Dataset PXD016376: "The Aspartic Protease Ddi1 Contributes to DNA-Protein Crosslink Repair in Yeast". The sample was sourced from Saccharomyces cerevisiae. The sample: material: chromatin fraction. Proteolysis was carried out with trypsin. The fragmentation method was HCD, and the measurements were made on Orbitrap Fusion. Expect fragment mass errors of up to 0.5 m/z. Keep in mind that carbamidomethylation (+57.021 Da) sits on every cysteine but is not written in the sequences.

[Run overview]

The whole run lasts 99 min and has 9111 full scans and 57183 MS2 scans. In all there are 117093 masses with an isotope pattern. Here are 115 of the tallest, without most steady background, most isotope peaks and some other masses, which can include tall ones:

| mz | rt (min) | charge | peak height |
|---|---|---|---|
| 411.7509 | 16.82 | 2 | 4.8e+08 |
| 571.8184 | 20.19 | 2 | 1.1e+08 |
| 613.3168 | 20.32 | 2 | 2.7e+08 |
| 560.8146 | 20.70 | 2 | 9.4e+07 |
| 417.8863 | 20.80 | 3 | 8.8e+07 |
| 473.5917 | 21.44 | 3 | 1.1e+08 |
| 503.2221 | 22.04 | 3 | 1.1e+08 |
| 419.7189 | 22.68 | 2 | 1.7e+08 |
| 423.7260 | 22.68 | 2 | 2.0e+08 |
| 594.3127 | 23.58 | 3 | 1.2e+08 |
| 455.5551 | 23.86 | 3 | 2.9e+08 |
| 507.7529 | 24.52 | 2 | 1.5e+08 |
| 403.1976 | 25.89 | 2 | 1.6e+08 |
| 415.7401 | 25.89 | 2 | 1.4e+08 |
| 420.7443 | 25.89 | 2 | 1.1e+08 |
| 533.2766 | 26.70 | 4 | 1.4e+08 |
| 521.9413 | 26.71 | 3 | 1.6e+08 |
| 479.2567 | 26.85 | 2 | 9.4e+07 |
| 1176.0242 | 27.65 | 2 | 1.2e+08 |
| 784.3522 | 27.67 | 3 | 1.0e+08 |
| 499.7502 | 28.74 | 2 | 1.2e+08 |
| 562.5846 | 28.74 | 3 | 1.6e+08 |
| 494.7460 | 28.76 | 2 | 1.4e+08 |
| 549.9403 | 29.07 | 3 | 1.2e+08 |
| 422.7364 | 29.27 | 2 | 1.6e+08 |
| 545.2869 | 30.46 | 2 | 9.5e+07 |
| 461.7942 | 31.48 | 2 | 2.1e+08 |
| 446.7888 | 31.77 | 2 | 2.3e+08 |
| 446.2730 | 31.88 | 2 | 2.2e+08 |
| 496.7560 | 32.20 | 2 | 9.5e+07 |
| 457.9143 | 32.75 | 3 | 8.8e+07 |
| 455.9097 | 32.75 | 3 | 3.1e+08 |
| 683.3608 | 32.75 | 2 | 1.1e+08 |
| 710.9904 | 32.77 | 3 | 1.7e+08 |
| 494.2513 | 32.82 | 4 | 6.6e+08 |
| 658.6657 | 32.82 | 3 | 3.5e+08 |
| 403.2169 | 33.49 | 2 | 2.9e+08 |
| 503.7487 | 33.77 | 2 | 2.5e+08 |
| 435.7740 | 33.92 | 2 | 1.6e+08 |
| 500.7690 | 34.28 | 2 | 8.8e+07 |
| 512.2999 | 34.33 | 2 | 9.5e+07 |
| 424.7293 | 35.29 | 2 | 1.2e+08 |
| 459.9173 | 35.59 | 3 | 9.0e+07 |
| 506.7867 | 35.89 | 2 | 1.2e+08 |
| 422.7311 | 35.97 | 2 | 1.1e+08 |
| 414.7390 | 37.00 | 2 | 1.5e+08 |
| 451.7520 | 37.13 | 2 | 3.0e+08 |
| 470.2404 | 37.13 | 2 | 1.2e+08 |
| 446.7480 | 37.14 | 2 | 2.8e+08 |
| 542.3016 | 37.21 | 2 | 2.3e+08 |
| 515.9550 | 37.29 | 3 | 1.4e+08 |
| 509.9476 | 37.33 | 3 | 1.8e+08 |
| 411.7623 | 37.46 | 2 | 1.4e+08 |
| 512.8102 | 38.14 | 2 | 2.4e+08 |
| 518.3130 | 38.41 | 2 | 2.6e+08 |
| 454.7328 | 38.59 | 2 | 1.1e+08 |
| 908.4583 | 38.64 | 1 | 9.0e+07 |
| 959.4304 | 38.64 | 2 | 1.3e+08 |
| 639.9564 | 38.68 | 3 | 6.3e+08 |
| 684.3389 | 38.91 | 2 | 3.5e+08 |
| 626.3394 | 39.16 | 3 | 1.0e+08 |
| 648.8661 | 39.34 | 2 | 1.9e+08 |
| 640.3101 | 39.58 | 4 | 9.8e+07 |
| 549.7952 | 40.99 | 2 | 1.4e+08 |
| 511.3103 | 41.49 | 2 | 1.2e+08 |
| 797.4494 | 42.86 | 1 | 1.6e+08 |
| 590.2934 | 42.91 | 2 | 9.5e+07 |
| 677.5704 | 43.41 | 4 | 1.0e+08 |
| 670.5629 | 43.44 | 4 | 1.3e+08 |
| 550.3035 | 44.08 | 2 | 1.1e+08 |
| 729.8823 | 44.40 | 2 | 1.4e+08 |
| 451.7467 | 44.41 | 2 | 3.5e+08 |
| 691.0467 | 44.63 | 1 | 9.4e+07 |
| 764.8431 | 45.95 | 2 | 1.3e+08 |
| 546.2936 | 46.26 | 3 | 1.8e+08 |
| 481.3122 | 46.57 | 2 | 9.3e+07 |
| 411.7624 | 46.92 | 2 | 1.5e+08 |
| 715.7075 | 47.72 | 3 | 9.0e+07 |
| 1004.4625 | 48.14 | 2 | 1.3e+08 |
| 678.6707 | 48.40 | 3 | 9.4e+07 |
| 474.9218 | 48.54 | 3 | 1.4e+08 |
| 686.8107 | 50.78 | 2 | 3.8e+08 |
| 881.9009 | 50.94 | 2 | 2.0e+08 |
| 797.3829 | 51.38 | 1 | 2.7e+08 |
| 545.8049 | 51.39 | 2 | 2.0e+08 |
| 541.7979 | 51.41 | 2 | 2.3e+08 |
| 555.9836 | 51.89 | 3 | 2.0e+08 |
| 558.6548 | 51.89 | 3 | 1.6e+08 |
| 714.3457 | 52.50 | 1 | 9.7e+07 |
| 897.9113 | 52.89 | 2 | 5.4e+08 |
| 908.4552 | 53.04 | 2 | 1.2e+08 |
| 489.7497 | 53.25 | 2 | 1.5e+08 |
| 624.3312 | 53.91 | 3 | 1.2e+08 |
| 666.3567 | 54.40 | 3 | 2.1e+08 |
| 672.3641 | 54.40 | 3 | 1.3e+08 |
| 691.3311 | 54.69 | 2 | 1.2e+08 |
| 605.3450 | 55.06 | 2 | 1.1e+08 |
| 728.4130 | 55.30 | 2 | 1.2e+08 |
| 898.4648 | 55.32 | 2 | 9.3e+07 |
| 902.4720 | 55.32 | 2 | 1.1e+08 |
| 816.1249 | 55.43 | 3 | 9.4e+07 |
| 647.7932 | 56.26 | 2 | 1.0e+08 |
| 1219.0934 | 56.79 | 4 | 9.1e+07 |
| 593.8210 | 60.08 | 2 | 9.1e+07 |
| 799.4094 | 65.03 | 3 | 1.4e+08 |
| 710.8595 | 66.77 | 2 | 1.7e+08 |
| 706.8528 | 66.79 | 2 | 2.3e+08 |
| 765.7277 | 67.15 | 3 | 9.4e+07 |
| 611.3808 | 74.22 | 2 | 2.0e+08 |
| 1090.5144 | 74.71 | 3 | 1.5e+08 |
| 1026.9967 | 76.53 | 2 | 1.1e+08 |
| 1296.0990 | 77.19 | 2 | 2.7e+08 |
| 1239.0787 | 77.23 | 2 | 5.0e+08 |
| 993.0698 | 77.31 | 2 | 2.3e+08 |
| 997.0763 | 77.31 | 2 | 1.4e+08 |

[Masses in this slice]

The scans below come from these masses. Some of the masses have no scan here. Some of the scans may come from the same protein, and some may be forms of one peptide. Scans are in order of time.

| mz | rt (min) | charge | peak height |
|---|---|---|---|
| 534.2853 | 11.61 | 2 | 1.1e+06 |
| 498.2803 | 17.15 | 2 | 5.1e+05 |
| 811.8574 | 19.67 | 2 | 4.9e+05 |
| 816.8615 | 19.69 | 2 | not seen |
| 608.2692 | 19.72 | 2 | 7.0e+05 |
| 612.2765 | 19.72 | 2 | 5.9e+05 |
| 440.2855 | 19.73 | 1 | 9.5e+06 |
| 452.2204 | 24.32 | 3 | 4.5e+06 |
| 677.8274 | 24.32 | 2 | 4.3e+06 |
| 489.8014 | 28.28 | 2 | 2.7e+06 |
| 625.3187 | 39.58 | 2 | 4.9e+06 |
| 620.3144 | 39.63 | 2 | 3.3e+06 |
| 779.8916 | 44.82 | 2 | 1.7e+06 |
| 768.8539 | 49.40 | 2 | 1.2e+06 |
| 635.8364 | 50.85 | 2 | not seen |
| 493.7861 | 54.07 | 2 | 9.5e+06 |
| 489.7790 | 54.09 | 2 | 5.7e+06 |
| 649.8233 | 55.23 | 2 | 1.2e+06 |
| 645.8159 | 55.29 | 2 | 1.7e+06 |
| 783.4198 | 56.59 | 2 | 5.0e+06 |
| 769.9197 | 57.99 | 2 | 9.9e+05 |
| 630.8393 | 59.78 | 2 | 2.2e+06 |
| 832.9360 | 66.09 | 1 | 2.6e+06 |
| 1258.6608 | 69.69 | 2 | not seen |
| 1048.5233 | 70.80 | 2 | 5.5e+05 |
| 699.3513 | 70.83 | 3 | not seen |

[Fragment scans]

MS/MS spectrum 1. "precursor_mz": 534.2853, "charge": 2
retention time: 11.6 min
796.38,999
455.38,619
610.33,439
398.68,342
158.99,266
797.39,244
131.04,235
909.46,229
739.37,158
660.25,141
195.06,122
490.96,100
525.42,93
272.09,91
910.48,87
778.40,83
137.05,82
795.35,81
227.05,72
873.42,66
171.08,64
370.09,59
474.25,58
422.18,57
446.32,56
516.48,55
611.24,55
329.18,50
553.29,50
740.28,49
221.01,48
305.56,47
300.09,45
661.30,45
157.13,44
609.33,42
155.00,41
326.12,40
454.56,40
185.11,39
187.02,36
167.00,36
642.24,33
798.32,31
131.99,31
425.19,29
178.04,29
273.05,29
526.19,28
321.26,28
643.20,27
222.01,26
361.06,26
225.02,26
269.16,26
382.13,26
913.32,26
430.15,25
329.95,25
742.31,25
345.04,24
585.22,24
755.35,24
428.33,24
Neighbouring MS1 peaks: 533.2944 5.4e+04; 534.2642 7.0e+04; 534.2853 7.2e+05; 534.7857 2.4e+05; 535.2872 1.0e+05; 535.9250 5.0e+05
Likeliest peptide: SAIGEGMTR(+10)K(+8), very high, 99%
Source protein: V-type proton ATPase subunit B (VMA2, P16140)
Fragment assignments: a2 = 131.04, y1-H2O = 137.05, y1 = 155.00, b2 = 158.99, b3 = 272.09, y2 = 321.26, b4 = 329.18, y7(2+) = 398.68, y3 = 422.18, y8(2+) = 455.38, y9(2+) = 490.96, parent-H2O(2+) = 525.42, y4 = 553.29, y5 = 610.33, y5 iso1 = 611.24, y6 = 739.37, y6 iso1 = 740.28, y7-H2O = 778.40, y7 = 796.38, y7 iso1 = 797.39, y8 = 909.46, y8 iso1 = 910.48, b9 = 913.32

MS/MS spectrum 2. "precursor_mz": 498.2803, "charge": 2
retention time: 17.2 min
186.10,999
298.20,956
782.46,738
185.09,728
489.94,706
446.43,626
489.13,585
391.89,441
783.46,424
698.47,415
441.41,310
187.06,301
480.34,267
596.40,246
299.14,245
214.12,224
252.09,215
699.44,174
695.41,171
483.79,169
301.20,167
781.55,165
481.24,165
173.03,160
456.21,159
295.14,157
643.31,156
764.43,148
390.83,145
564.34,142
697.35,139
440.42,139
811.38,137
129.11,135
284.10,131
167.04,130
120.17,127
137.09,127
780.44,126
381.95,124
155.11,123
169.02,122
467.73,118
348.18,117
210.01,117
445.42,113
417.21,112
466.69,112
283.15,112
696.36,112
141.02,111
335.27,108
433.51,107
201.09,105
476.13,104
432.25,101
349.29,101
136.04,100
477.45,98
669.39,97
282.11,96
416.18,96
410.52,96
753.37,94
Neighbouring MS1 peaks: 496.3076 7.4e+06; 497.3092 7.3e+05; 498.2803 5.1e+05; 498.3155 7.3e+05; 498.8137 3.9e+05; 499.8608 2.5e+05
Likeliest peptide: R(+10)DVVYPAR(+10), very low, 25%
Source protein: Myosin-2 (MYO2, P19524), if the peptide is right
Fragment assignments: imm(Y) = 136.04, y1-H2O = 167.04, y1 = 185.09, b2 = 282.11, y3-H2O = 335.27, b4 = 480.34, parent-H2O(2+) = 489.13, b5 = 643.31, b7 = 811.38

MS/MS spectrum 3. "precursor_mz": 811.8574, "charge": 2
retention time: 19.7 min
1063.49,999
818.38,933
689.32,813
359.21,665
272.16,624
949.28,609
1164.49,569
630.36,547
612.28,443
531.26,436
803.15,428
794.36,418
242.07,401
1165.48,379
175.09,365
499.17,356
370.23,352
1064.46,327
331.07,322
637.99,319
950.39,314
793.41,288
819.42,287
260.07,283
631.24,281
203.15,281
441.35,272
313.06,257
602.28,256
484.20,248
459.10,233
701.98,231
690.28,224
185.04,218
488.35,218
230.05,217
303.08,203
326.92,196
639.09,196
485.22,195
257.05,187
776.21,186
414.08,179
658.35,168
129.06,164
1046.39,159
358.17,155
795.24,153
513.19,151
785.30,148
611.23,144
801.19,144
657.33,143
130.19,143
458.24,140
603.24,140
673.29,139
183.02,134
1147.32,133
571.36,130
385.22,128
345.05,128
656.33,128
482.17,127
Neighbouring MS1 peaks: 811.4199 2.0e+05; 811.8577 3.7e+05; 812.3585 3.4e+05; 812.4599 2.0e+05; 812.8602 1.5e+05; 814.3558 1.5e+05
Likeliest peptide: TTGAQTNMESNESPR, very high, 99%
Source protein: Glycerol uptake/efflux facilitator protein (FPS1, P23900)
Fragment assignments: y1 or a2 = 175.09, b2-H2O = 185.04, b2 = 203.15, b3-H2O = 242.07, b3 = 260.07, y2 = 272.16, a4 = 303.08, b4-H2O = 313.06, b4 = 331.07, y3 = 359.21, b5 = 459.10, y4 = 488.35, y5 = 602.28, b7-H2O = 656.33, b7-NH3 = 657.33, y6 = 689.32, y6 iso1 = 690.28, parent-H2O(2+) = 803.15, y7 = 818.38, y7 iso1 = 819.42, y8 = 949.28, y8 iso1 = 950.39, y9-NH3 = 1046.39, y9 = 1063.49, y9 iso1 = 1064.46, y10 = 1164.49, y10 iso1 = 1165.48

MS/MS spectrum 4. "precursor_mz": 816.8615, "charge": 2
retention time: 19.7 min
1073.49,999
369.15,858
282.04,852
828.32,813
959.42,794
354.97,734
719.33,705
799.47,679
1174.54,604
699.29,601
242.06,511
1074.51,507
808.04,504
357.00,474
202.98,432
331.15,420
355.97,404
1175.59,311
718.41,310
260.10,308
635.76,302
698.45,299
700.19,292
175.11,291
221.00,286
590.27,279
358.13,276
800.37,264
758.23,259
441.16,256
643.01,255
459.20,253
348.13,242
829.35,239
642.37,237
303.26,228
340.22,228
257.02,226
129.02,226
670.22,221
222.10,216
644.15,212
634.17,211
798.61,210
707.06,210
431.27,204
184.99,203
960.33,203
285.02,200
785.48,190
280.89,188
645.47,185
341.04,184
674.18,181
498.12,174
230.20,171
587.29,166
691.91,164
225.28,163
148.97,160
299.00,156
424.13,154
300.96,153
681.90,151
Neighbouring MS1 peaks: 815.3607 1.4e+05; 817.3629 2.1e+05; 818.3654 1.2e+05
Against scan 3, this peptide measures about 10.01 Da heavier. The peaks in common include that scan's b2, b3, b4 and b5. Shifted by that mass: scan 3's y2 to 282.04, y3 to 369.15, y4 to 498.12, y6 to 699.29, y7 to 828.32.
Likeliest peptide: TTGAQTNMESNESPR(+10), very high, 99%
Source protein: Glycerol uptake/efflux facilitator protein (FPS1, P23900)
Fragment assignments: a2 = 175.11, b2-H2O or y1 = 184.99, b2 = 202.98, b3-H2O = 242.06, b3 = 260.10, y2 = 282.04, b4 = 331.15, y3 = 369.15, a5 = 431.27, b5-H2O = 441.16, b5 = 459.20, y4 = 498.12, b7 = 674.18, y6 = 699.29, y6 iso1 = 700.19, parent-H2O(2+) = 808.04, y7 = 828.32, y7 iso1 = 829.35, y8 = 959.42, y8 iso1 = 960.33, y9 = 1073.49, y9 iso1 = 1074.51, y10 = 1174.54, y10 iso1 = 1175.59

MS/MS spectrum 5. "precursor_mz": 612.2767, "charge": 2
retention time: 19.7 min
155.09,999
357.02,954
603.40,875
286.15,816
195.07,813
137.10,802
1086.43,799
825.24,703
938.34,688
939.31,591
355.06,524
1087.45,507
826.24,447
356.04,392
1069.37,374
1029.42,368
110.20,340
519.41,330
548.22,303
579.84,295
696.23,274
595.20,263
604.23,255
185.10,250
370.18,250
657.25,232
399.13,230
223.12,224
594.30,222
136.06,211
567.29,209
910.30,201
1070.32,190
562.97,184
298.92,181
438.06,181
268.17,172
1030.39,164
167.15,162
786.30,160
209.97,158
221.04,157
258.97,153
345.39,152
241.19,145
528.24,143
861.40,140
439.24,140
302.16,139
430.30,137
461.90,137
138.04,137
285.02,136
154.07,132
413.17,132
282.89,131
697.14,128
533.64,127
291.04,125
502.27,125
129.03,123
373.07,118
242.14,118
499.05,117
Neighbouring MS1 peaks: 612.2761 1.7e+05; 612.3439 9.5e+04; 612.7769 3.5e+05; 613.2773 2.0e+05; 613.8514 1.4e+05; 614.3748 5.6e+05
Likeliest peptide: HGNEEEELMK(+8), very high, 99%
Source protein: Peroxisomal membrane protein import receptor PEX19 (PEX19, Q07418)
Fragment assignments: y1-H2O = 137.10, y1 = 155.09, a2 = 167.15, b2 = 195.07, y2-H2O = 268.17, y2 = 286.15, b3-H2O = 291.04, y3 = 399.13, b4 = 438.06, y4 = 528.24, b5 = 567.29, parent-H2O(2+) = 603.40, y5 = 657.25, b6 = 696.23, b6 iso1 = 697.14, y6 = 786.30, b7 = 825.24, b7 iso1 = 826.24, a8 = 910.30, b8 = 938.34, y8 = 1029.42, y8 iso1 = 1030.39, b9 = 1069.37, b9 iso1 = 1070.32, y9 = 1086.43, y9 iso1 = 1087.45

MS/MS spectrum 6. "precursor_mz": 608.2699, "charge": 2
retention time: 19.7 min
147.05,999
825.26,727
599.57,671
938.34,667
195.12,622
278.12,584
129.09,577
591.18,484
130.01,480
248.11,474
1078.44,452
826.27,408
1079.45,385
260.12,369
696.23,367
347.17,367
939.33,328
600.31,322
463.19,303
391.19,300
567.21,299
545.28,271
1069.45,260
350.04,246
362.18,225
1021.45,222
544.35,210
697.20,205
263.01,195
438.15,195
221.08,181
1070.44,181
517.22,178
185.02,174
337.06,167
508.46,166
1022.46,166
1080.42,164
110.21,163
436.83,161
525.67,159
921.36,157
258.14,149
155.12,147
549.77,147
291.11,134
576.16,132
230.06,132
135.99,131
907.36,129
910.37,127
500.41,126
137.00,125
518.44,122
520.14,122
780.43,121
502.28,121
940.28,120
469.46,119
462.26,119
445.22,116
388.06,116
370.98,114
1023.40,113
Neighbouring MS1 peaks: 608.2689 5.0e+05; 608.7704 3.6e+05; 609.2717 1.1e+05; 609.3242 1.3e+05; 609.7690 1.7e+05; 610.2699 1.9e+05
Against scan 5, this peptide measures about 8.01 Da lighter. Shared peaks include scan 5's b2, b4, b5, b6, b7, b8 and b9. Shifted by that mass: scan 5's y1 to 147.05, y2 to 278.12, y3 to 391.19, y4 to 520.14, y8 to 1021.45.
Likeliest peptide: HGNEEEELMK, very high, 99%
Source protein: Peroxisomal membrane protein import receptor PEX19 (PEX19, Q07418)
Fragment assignments: y1-H2O = 129.09, y1 = 147.05, b2 = 195.12, y2-H2O = 260.12, y2 = 278.12, b3-H2O = 291.11, y3 = 391.19, b4 = 438.15, y4-H2O or y8-H2O(2+) = 502.28, y4 = 520.14, b5 = 567.21, parent-H2O(2+) = 599.57, b6 = 696.23, b6 iso1 = 697.20, b7 = 825.26, b7 iso1 = 826.27, y7 = 907.36, a8 = 910.37, b8-NH3 = 921.36, b8 = 938.34, b8 iso1 = 939.33, y8 = 1021.45, y8 iso1 = 1022.46, b9 = 1069.45, b9 iso1 = 1070.44, y9 = 1078.44, y9 iso1 = 1079.45

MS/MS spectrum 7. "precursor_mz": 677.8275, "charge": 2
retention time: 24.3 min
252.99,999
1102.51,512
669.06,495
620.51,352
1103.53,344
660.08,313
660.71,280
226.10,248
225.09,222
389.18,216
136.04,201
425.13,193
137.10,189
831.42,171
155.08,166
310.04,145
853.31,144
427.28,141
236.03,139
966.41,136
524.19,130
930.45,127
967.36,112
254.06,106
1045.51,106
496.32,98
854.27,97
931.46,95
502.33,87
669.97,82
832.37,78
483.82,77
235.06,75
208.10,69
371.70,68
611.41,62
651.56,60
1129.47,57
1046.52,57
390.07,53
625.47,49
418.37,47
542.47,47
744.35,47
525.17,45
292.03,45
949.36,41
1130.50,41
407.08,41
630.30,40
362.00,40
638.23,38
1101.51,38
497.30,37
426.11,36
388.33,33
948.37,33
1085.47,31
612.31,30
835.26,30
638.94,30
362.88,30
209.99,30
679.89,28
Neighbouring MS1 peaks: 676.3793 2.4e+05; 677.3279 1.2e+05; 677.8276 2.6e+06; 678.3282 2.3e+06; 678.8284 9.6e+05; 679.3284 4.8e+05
Likeliest peptide: DHGDVSNQLYAK(+8), very high, 99%
Source protein: V-type proton ATPase subunit B (VMA2, P16140)
Fragment assignments: imm(Y) = 136.04, y1 = 155.08, y2-H2O = 208.10, a2 = 225.09, y2 = 226.10, b2-H2O = 235.06, b2-NH3 = 236.03, b2 = 252.99, b3-H2O = 292.03, b3 = 310.04, y3 = 389.18, y3 iso1 = 390.07, b4-H2O = 407.08, b4 = 425.13, b4 iso1 = 426.11, b8(2+) = 427.28, y4 = 502.33, b5 = 524.19, b5 iso1 = 525.17, y11(2+) = 620.51, y5 = 630.30, parent-H2O(2+) = 669.06, y6 = 744.35, y7 = 831.42, y7 iso1 = 832.37, b8-H2O = 835.26, b8 = 853.31, b8 iso1 = 854.27, y8 = 930.45, y8 iso1 = 931.46, b9-H2O = 948.37, b9-NH3 = 949.36, b9 = 966.41, y9 = 1045.51, y9 iso1 = 1046.52, y10-NH3 = 1085.47, a10 = 1101.51, y10 = 1102.51, y10 iso1 = 1103.53, b10 = 1129.47, b10 iso1 = 1130.50

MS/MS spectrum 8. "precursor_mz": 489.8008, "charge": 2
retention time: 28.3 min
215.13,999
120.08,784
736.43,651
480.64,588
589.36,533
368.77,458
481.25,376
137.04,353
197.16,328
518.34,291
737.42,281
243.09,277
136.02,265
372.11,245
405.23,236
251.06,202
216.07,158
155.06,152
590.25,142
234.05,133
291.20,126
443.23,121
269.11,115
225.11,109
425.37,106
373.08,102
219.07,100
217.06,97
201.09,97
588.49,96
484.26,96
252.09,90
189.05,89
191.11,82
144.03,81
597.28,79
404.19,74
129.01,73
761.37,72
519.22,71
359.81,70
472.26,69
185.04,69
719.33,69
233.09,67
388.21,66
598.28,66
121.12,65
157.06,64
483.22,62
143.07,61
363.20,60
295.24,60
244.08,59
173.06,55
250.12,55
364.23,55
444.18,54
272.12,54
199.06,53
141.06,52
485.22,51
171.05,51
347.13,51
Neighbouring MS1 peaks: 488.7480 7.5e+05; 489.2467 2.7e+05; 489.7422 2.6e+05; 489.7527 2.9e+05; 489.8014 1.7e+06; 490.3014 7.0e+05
Likeliest peptide: ELFAINK(+8)K(+8), very high, 99%
Source protein: V-type proton ATPase subunit B (VMA2, P16140)
Fragment assignments: imm(F) = 120.08, y1-H2O = 137.04, y1 = 155.06, a2 = 215.13, b2-H2O = 225.11, b2 = 243.09, y2 = 291.20, y5(2+) = 295.24, y6(2+) = 368.77, b3-H2O = 372.11, y3-NH3 = 388.21, y3 = 405.23, y7(2+) = 425.37, b4-H2O = 443.23, parent-H2O(2+) = 480.64, y4 = 518.34, y4 iso1 = 519.22, y5 = 589.36, y5 iso1 = 590.25, y6-NH3 = 719.33, y6 = 736.43, y6 iso1 = 737.42

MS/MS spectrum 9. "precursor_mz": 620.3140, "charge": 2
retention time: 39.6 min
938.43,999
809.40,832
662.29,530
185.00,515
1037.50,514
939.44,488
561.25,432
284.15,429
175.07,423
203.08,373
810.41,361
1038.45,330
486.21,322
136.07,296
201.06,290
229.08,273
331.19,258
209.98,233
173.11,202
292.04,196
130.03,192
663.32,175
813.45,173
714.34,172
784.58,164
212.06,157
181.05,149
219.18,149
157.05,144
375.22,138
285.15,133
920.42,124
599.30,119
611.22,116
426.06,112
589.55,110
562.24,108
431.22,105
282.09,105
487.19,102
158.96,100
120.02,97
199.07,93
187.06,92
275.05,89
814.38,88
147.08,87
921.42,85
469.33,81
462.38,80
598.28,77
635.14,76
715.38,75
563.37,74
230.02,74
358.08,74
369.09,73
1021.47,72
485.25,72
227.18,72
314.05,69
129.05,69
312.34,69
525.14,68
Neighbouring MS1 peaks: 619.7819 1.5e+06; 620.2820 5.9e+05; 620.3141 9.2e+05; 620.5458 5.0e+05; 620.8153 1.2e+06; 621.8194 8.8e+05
Likeliest peptide: TTVEFTGESLR, very high, 99%
Source protein: V-type proton ATPase subunit B (VMA2, P16140)
Fragment assignments: imm(F) = 120.02, y1-H2O = 157.05, y1 or a2 = 175.07, b2-H2O = 185.00, b2 = 203.08, b3-H2O = 284.15, y3-NH3 = 358.08, y3 = 375.22, b4 = 431.22, y4-H2O = 486.21, y5 = 561.25, y5 iso1 = 562.24, parent-H2O(2+) = 611.22, y6 = 662.29, y6 iso1 = 663.32, y7 = 809.40, y7 iso1 = 810.41, y8-H2O = 920.42, y8 = 938.43, y8 iso1 = 939.44, y9 = 1037.50, y9 iso1 = 1038.45

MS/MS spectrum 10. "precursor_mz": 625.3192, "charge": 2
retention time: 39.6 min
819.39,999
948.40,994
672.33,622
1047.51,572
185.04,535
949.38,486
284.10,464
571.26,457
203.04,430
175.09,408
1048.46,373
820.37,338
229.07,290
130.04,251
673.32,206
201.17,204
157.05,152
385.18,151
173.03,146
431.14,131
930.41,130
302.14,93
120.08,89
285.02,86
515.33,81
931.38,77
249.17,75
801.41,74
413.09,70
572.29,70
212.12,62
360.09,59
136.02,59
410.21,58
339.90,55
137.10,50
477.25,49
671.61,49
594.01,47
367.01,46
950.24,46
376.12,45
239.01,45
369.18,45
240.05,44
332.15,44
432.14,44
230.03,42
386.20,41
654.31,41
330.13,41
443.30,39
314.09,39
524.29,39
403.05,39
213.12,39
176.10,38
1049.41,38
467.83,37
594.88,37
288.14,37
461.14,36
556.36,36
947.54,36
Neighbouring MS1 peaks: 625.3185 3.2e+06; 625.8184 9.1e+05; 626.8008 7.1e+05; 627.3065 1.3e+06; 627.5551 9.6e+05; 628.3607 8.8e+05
Compared with scan 9, this peptide measures about 10.01 Da heavier. Shared peaks include that scan's b2 and b4. Shifted by that mass: scan 9's y3 to 385.18, y5 to 571.26, y6 to 672.33, y7 to 819.39, y8 to 948.40.
Likeliest peptide: TTVEFTGESLR(+10), very high, 99%
Source protein: V-type proton ATPase subunit B (VMA2, P16140)
Fragment assignments: imm(F) = 120.08, a2 = 175.09, y1 = 185.04, b2 = 203.04, b3-H2O = 284.10, b3 = 302.14, y3 = 385.18, y3 iso1 = 386.20, y7(2+) = 410.21, b4-H2O = 413.09, b4 = 431.14, b4 iso1 = 432.14, y9-H2O(2+) = 515.33, y9(2+) = 524.29, y5 = 571.26, y5 iso1 = 572.29, y6-H2O = 654.31, y6 = 672.33, y6 iso1 = 673.32, y7-H2O = 801.41, y7 = 819.39, y7 iso1 = 820.37, y8-H2O = 930.41, y8 = 948.40, y8 iso1 = 949.38, y9 = 1047.51, y9 iso1 = 1048.46

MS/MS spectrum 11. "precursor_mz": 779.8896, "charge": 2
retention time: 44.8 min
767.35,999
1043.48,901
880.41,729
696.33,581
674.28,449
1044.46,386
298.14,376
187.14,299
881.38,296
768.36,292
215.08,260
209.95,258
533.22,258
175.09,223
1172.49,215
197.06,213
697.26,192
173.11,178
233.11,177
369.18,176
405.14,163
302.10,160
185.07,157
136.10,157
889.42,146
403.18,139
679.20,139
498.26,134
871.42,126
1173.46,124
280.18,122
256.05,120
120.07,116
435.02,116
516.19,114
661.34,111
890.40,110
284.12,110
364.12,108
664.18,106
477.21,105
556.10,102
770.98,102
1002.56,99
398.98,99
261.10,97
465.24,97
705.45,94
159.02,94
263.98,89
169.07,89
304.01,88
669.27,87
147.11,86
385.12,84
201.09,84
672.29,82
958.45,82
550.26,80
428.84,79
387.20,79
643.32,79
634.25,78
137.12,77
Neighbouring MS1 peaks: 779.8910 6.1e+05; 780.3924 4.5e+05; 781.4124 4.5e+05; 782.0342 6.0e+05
Likeliest peptide: LTTAEYLAYQTER, very high, 99%
Source protein: V-type proton ATPase subunit B (VMA2, P16140)
Fragment assignments: imm(Y) = 136.10, y1 = 175.09, a2 = 187.14, b2-H2O = 197.06, b2 = 215.08, b3-H2O = 298.14, y2 = 304.01, b4-H2O = 369.18, y3 = 405.14, b5-H2O = 498.26, b5 = 516.19, y4 = 533.22, b6-H2O = 661.34, b6 = 679.20, y5 = 696.33, y5 iso1 = 697.26, y6 = 767.35, y6 iso1 = 768.36, parent-H2O(2+) = 770.98, y7 = 880.41, y7 iso1 = 881.38, y8 = 1043.48, y8 iso1 = 1044.46, y9 = 1172.49, y9 iso1 = 1173.46

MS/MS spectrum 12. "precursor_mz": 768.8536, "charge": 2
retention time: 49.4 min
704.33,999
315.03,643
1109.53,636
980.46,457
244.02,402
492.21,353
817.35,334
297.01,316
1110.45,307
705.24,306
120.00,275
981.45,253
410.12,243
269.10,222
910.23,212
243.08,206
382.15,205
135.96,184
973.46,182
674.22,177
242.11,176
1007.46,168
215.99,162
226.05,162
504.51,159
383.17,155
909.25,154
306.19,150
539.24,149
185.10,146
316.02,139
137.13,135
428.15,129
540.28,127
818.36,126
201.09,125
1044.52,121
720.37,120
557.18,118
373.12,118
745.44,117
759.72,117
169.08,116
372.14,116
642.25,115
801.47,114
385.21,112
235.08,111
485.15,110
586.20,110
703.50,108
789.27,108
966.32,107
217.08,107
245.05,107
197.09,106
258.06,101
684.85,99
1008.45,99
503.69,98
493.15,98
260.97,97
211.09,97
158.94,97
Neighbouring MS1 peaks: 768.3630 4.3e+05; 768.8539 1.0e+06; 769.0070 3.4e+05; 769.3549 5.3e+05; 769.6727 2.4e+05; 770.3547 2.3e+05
Likeliest peptide: ENAIEYLPDGEMR, very high, 99%
Source protein: Large subunit GTPase 1 (LSG1, P53145)
Fragment assignments: imm(Y) = 135.96, a2 = 215.99, b2-H2O = 226.05, b2 = 244.02, y2 = 306.19, b3 = 315.03, b4-H2O = 410.12, b4 = 428.15, y4 = 492.21, y4 iso1 = 493.15, b5-H2O = 539.24, b5 = 557.18, y6 = 704.33, y6 iso1 = 705.24, b6 = 720.37, parent-H2O(2+) = 759.72, y7 = 817.35, y7 iso1 = 818.36, y8 = 980.46, y8 iso1 = 981.45, y9 = 1109.53, y9 iso1 = 1110.45

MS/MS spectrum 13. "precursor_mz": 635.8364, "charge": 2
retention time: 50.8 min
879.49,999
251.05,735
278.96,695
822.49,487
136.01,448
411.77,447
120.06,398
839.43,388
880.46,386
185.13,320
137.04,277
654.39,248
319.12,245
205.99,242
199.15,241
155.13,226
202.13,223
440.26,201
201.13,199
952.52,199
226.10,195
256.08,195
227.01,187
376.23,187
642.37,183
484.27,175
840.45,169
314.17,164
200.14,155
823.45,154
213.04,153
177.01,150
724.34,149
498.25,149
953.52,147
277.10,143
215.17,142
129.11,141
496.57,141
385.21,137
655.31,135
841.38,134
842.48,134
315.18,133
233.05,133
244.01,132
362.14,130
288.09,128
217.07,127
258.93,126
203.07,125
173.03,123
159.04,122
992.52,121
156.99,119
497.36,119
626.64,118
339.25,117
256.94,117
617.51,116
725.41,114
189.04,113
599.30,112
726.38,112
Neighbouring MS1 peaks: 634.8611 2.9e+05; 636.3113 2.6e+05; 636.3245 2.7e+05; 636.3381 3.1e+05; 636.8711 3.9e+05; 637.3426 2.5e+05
Likeliest peptide: DYIGPAGLVAER(+10), very high, 99%
Source protein: Large subunit GTPase 1 (LSG1, P53145)
Fragment assignments: imm(Y) = 136.01, y1 = 185.13, a2 = 251.05, b2 = 278.96, y2 = 314.17, y3 = 385.21, y8(2+) = 411.77, y9(2+) = 440.26, y4 = 484.27, b6-H2O = 599.30, y6 = 654.39, y6 iso1 = 655.31, y7 = 725.41, y8 = 822.49, y8 iso1 = 823.45, y9 = 879.49, y9 iso1 = 880.46, y10 = 992.52

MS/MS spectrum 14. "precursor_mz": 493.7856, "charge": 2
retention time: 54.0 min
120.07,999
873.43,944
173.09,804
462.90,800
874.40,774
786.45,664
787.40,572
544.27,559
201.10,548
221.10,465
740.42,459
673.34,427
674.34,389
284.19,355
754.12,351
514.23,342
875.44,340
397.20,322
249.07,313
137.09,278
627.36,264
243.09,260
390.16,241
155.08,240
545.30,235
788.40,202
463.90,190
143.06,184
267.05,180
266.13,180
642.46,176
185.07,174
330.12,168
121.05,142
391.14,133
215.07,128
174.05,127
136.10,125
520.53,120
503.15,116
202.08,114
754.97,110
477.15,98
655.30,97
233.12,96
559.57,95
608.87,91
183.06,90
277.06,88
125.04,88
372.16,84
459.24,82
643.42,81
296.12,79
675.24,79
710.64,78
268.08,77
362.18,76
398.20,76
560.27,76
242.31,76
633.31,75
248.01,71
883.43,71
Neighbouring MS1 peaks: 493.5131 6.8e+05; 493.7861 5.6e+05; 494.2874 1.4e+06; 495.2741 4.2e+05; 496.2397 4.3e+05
Likeliest peptide: LSLEFLEK(+8), very high, 99%
Source protein: V-type proton ATPase subunit B (VMA2, P16140)
Fragment assignments: imm(F) = 120.07, y1-H2O = 137.09, y1 = 155.08, a2 = 173.09, b2-H2O = 183.06, b2 = 201.10, y2-H2O = 266.13, y2 = 284.19, b3-H2O = 296.12, y3 = 397.20, y3 iso1 = 398.20, y4 = 544.27, y4 iso1 = 545.30, y5-H2O = 655.30, y5 = 673.34, y6 = 786.45, y7 = 873.43

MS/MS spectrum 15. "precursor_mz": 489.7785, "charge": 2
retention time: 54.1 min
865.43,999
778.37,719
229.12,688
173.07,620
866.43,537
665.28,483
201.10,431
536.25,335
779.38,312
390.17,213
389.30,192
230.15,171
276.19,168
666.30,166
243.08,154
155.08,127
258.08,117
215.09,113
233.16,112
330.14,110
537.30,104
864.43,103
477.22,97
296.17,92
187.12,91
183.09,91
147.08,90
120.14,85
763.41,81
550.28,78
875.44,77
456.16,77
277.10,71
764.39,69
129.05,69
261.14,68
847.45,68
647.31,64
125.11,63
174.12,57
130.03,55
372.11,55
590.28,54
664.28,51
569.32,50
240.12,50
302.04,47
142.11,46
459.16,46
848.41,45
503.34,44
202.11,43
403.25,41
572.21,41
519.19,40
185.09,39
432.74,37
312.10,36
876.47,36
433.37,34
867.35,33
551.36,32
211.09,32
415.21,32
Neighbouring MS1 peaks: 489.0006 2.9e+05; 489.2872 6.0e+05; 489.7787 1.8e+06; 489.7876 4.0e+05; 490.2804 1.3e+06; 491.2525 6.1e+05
Compared with scan 14, this peptide measures about 8.01 Da lighter. Shared peaks include that scan's b2. Moved by the same mass: that scan's y1 to 147.08, y2 to 276.19, y3 to 389.30, y4 to 536.25, y5 to 665.28.
Likeliest peptide: LSLEFLEK, very high, 99%
Source protein: V-type proton ATPase subunit B (VMA2, P16140)
Fragment assignments: imm(F) = 120.14, y1-H2O = 129.05, y1 = 147.08, a2 = 173.07, b2-H2O = 183.09, b2 = 201.10, y2-H2O = 258.08, y2 = 276.19, b3-H2O = 296.17, y3-NH3 = 372.11, y3 = 389.30, y6(2+) = 390.17, a4 = 415.21, y7(2+) = 433.37, y4-NH3 = 519.19, y4 = 536.25, y4 iso1 = 537.30, b5-H2O = 572.21, b5 = 590.28, y5-H2O = 647.31, y5 = 665.28, y5 iso1 = 666.30, y6 = 778.37, y6 iso1 = 779.38, y7-H2O = 847.45, y7 = 865.43, y7 iso1 = 866.43

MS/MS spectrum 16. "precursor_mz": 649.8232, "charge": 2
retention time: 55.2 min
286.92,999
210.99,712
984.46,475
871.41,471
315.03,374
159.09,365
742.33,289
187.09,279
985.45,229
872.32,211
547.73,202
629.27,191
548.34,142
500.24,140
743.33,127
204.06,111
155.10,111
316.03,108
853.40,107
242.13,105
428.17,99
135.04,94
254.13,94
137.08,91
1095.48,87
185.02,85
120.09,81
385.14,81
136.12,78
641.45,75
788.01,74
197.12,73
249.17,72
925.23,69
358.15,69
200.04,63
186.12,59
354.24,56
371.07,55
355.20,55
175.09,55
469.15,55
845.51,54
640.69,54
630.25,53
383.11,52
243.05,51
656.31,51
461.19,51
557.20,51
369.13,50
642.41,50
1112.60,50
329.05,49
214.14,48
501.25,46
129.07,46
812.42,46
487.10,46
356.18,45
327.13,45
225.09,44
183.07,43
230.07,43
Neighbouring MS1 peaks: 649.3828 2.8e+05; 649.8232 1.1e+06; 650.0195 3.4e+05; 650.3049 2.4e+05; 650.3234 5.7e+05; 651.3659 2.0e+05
Likeliest peptide: DAQLELEDMVK(+8), very high, 99%
Source protein: Myosin-2 (MYO2, P19524)
Fragment assignments: y1-H2O = 137.08, y1 = 155.10, a2 = 159.09, b2 = 187.09, y2 = 254.13, a3 = 286.92, b3 = 315.03, y3 = 385.14, b4 = 428.17, y4 = 500.24, y4 iso1 = 501.25, y9-H2O(2+) = 547.73, b5 = 557.20, y5 = 629.27, y5 iso1 = 630.25, y6 = 742.33, y6 iso1 = 743.33, y7-H2O = 853.40, y7 = 871.41, y7 iso1 = 872.32, y8 = 984.46, y8 iso1 = 985.45, y9-NH3 = 1095.48, y9 = 1112.60

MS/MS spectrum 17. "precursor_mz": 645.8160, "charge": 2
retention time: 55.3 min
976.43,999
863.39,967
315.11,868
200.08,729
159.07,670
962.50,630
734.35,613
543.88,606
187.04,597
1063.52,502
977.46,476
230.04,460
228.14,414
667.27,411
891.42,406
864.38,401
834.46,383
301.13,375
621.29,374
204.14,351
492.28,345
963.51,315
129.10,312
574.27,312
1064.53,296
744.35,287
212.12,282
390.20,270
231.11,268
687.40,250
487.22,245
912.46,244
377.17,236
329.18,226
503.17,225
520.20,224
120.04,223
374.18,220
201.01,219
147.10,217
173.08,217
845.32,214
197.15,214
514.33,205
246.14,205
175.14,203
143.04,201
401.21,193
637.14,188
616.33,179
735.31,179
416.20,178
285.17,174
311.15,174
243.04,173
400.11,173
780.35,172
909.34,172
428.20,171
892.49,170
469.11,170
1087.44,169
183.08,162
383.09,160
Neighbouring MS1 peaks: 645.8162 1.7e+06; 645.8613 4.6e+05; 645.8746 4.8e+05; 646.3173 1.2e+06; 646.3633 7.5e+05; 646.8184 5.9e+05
Compared with scan 16, this peptide measures about 8.01 Da lighter. Shared peaks include scan 16's b2, b3 and b4. Moved by the same mass: that scan's y1 to 147.10, y2 to 246.14, y3 to 377.17, y4 to 492.28, y5 to 621.29.
Likeliest peptide: DAQLELEDMVK, very high, 99%
Source protein: Myosin-2 (MYO2, P19524)
Fragment assignments: y1-H2O = 129.10, y1 = 147.10, a2 = 159.07, b2 = 187.04, y2-H2O = 228.14, y2 = 246.14, y5(2+) = 311.15, b3 = 315.11, y3 = 377.17, a4 = 400.11, b4 = 428.20, y4 = 492.28, y5 = 621.29, y6 = 734.35, y6 iso1 = 735.31, y7 = 863.39, y7 iso1 = 864.38, y8 = 976.43, y8 iso1 = 977.46

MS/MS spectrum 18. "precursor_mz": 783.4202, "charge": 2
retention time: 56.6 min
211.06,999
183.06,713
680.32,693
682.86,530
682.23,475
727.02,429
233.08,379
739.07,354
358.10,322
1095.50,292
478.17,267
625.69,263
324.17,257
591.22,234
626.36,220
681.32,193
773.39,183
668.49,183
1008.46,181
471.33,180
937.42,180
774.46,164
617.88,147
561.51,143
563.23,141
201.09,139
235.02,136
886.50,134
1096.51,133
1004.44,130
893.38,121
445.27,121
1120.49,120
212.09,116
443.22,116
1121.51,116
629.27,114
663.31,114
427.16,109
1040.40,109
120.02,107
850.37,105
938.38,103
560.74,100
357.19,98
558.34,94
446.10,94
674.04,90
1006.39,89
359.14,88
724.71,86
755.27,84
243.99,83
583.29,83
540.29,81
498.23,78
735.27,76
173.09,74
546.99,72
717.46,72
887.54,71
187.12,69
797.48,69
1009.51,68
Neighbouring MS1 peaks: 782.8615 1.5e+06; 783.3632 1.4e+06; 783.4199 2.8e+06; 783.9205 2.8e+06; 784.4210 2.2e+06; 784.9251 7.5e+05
Likeliest peptide: IPIFSASGLPHNEIA, very high, 99%
Source protein: V-type proton ATPase subunit B (VMA2, P16140)
Fragment assignments: imm(F) = 120.02, a2 = 183.06, b2 = 211.06, b3 = 324.17, a4 = 443.22, b4 = 471.33, b5-H2O = 540.29, b5 = 558.34, y5 = 583.29, b6 = 629.27, y6-NH3 = 663.31, y6 = 680.32, y6 iso1 = 681.32, b13(2+) = 682.23, y14(2+) = 727.02, b14(2+) = 739.07, b8-H2O = 755.27, b8 = 773.39, y8 = 850.37, b9 = 886.50, b9 iso1 = 887.54, y9 = 937.42, y9 iso1 = 938.38, y10 = 1008.46, y10 iso1 = 1009.51, y11 = 1095.50, y11 iso1 = 1096.51, b11 = 1120.49

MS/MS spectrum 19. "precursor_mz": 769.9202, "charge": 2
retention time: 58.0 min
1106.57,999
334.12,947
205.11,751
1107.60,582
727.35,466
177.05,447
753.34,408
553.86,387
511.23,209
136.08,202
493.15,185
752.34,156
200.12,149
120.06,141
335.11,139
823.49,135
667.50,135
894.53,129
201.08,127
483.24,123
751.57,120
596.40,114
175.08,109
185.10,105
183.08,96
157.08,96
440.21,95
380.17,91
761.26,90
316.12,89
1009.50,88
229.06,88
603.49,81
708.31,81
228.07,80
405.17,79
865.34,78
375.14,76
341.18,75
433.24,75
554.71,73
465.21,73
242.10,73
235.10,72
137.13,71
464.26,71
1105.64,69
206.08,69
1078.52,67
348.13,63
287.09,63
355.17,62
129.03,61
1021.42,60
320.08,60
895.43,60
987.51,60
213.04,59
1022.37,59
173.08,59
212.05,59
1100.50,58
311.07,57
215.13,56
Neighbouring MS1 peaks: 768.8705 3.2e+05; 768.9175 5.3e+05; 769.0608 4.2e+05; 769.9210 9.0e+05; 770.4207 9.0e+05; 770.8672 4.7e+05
Likeliest peptide: GFEVPDAGVAIQLSK(+8), very high, 99%
Source protein: Myosin-2 (MYO2, P19524)
Fragment assignments: imm(F) = 120.06, a2 = 177.05, b2 = 205.11, y2 = 242.10, b3-H2O = 316.12, b3 = 334.12, y3 = 355.17, a4 = 405.17, b4 = 433.24, y4-H2O = 465.21, y4 = 483.24, y11(2+) = 553.86, y5 = 596.40, y12(2+) = 603.49, y6 = 667.50, y8 = 823.49, y9 = 894.53, y9 iso1 = 895.43, y10 = 1009.50, y11 = 1106.57, y11 iso1 = 1107.60

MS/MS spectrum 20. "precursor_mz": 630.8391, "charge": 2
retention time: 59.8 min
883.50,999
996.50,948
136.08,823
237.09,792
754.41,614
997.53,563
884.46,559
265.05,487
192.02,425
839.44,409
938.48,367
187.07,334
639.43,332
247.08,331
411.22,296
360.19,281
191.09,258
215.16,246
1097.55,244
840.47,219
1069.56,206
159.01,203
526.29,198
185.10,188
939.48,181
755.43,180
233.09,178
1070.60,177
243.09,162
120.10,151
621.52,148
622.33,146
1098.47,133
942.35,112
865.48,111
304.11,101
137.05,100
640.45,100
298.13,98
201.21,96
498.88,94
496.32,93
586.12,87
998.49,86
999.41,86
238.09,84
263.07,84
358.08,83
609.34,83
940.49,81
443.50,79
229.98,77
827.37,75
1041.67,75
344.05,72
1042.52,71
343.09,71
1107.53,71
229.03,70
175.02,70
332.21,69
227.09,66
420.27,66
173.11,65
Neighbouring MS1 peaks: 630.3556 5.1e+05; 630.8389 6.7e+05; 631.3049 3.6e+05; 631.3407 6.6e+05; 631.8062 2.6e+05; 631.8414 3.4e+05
Likeliest peptide: YTIEDIDILR(+10), very high, 99%
Source protein: Myosin-2 (MYO2, P19524)
Fragment assignments: y1 = 185.10, a2 = 237.09, b2-H2O = 247.08, b2 = 265.05, y2 = 298.13, b3-H2O = 360.19, y3 = 411.22, y8(2+) = 498.88, y4 = 526.29, y5 = 639.43, y5 iso1 = 640.45, y6 = 754.41, y6 iso1 = 755.43, y7-H2O = 865.48, y7 = 883.50, y7 iso1 = 884.46, y8 = 996.50, y8 iso1 = 997.53, y9 = 1097.55, y9 iso1 = 1098.47

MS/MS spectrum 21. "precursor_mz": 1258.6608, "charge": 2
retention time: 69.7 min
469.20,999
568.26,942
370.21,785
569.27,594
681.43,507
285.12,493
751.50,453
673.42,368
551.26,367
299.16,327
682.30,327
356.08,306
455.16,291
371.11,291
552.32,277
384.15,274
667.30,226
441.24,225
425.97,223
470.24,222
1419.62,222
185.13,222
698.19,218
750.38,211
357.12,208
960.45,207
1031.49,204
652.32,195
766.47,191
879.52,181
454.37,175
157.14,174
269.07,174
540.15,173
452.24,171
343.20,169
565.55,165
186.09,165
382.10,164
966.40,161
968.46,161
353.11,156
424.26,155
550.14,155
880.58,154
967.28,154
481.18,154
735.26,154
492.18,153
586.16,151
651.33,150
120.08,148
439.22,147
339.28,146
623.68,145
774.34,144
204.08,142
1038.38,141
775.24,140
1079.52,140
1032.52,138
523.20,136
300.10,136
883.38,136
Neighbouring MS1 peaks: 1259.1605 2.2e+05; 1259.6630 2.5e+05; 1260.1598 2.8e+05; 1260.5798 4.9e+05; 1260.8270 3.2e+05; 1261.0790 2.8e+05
Likeliest peptide: AINAVVISESLPGFSAGETSGFLNK(+8), very high, 99%
Source protein: Myosin-2 (MYO2, P19524)
Fragment assignments: imm(F) = 120.08, a2 = 157.14, b2 = 185.13, y2 = 269.07, b3 = 299.16, b4-NH3 = 353.11, b4 = 370.21, y3 = 382.10, a5 = 441.24, b5-NH3 = 452.24, b5 = 469.20, b5 iso1 = 470.24, b6-NH3 = 551.26, b6 = 568.26, y6 = 673.42, b7 = 681.43, b8-H2O = 750.38, b8-NH3 = 751.50, y7 = 774.34, b9-H2O = 879.52, y9 = 960.45, y10 = 1031.49, y10 iso1 = 1032.52, b11-H2O = 1079.52, y14 = 1419.62

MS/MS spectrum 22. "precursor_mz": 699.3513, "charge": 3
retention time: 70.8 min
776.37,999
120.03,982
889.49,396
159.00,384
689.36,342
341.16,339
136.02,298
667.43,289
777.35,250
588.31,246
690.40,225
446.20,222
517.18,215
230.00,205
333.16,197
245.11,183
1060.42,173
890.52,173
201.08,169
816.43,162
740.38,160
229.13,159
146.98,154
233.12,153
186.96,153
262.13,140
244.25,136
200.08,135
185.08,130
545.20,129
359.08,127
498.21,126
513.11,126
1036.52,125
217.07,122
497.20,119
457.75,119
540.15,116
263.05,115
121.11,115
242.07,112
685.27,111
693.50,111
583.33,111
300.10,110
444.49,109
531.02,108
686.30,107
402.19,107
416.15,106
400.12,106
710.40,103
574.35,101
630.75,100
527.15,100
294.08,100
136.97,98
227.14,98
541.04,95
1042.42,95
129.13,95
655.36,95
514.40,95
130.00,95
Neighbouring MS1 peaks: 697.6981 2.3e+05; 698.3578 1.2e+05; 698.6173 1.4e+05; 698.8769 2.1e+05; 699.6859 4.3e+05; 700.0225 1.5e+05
Likeliest peptide: SVTQESALDEFLSTAALADK, very high, 99%
Source protein: Large subunit GTPase 1 (LSG1, P53145)
Fragment assignments: imm(F) = 120.03, y1 = 146.98, a2 = 159.00, y2-NH3 = 245.11, y2 = 262.13, y3 = 333.16, b4 = 416.15, y4 = 446.20, y5 or a5 = 517.18, b5 = 545.20, y11(2+) = 583.33, y6 = 588.31, b7-H2O = 685.27, y7 = 689.36, parent-H2O(3+) = 693.50, y8 = 776.37, y8 iso1 = 777.35, b8 = 816.43, y9 = 889.49, y9 iso1 = 890.52, y10 = 1036.52, b10-H2O = 1042.42, b10 = 1060.42

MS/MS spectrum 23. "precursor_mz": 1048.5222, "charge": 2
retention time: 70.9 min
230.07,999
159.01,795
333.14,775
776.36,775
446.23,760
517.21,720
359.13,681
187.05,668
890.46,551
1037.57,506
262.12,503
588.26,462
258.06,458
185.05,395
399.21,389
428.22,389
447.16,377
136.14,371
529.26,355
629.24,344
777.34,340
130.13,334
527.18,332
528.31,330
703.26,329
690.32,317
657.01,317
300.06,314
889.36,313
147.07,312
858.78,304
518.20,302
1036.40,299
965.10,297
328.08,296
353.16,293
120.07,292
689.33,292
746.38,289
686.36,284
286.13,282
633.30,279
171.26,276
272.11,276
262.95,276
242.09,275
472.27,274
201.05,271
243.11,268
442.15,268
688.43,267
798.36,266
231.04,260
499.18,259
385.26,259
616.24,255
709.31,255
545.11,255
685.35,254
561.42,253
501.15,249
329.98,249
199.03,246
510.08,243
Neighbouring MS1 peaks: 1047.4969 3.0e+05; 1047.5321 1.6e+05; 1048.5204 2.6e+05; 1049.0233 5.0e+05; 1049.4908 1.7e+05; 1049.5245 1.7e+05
The same neutral mass as scan 22, at another charge and at about the same time. The peaks in common include scan 22's y2, y3, y4, y6, y7, y8, y9 and y10.
Likeliest peptide: SVTQESALDEFLSTAALADK, very high, 99%
Source protein: Large subunit GTPase 1 (LSG1, P53145)
Fragment assignments: imm(F) = 120.07, y1 = 147.07, a2 = 159.01, b2 = 187.05, y2 = 262.12, y3 = 333.14, y4 = 446.23, y5-H2O = 499.18, y5 = 517.21, y5 iso1 = 518.20, b5-H2O = 527.18, b5 = 545.11, y6 = 588.26, b7-H2O = 685.35, b7-NH3 = 686.36, y13-H2O(2+) = 688.43, y7 = 689.33, b7 = 703.26, y8 = 776.36, y8 iso1 = 777.34, b8-H2O = 798.36, y9 = 889.36, y10 = 1036.40

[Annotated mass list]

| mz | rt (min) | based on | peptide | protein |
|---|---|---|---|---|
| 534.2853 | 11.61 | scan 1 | SAIGEGMTR(+10)K(+8) | VMA2 |
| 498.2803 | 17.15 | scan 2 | R(+10)DVVYPAR(+10) (only a guess) | MYO2, if the peptide is right |
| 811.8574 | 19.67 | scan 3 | TTGAQTNMESNESPR | FPS1 |
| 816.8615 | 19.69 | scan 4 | TTGAQTNMESNESPR(+10) | FPS1 |
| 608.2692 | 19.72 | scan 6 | HGNEEEELMK | PEX19 |
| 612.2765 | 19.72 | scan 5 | HGNEEEELMK(+8) | PEX19 |
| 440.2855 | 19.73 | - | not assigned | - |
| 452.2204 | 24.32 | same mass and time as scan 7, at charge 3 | DHGDVSNQLYAK(+8) | VMA2 |
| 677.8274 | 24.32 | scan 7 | DHGDVSNQLYAK(+8) | VMA2 |
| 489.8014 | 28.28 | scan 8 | ELFAINK(+8)K(+8) | VMA2 |
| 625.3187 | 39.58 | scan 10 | TTVEFTGESLR(+10) | VMA2 |
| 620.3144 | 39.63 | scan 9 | TTVEFTGESLR | VMA2 |
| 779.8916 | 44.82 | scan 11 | LTTAEYLAYQTER | VMA2 |
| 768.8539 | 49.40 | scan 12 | ENAIEYLPDGEMR | LSG1 |
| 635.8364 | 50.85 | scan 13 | DYIGPAGLVAER(+10) | LSG1 |
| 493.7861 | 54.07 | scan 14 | LSLEFLEK(+8) | VMA2 |
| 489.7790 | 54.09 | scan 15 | LSLEFLEK | VMA2 |
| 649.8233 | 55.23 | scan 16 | DAQLELEDMVK(+8) | MYO2 |
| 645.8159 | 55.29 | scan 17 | DAQLELEDMVK | MYO2 |
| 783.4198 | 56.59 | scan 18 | IPIFSASGLPHNEIA | VMA2 |
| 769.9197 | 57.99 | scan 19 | GFEVPDAGVAIQLSK(+8) | MYO2 |
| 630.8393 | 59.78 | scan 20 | YTIEDIDILR(+10) | MYO2 |
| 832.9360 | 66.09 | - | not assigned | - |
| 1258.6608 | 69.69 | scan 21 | AINAVVISESLPGFSAGETSGFLNK(+8) | MYO2 |
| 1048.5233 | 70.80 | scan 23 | SVTQESALDEFLSTAALADK | LSG1 |
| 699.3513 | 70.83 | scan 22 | SVTQESALDEFLSTAALADK | LSG1 |

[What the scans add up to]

- Scans 1, 7, 8, 9, 10, 11, 14, 15 and 18: 7 peptides of V-type proton ATPase subunit B (VMA2, P16140). These scans cover residues 7-14, 91-101, 170-184, 260-272, 385-406 and 431-438 of its 517 residues.
- Scans 12, 13, 22 and 23: 3 peptides of Large subunit GTPase 1 (LSG1, P53145). These scans cover residues 40-52, 67-86 and 416-427 of its 640 residues.
- Scans 16, 17, 19, 20 and 21: 4 peptides of Myosin-2 (MYO2, P19524). These scans cover residues 1023-1033, 1181-1195, 1321-1345 and 1451-1460 of its 1574 residues. Scan 2 may belong here too.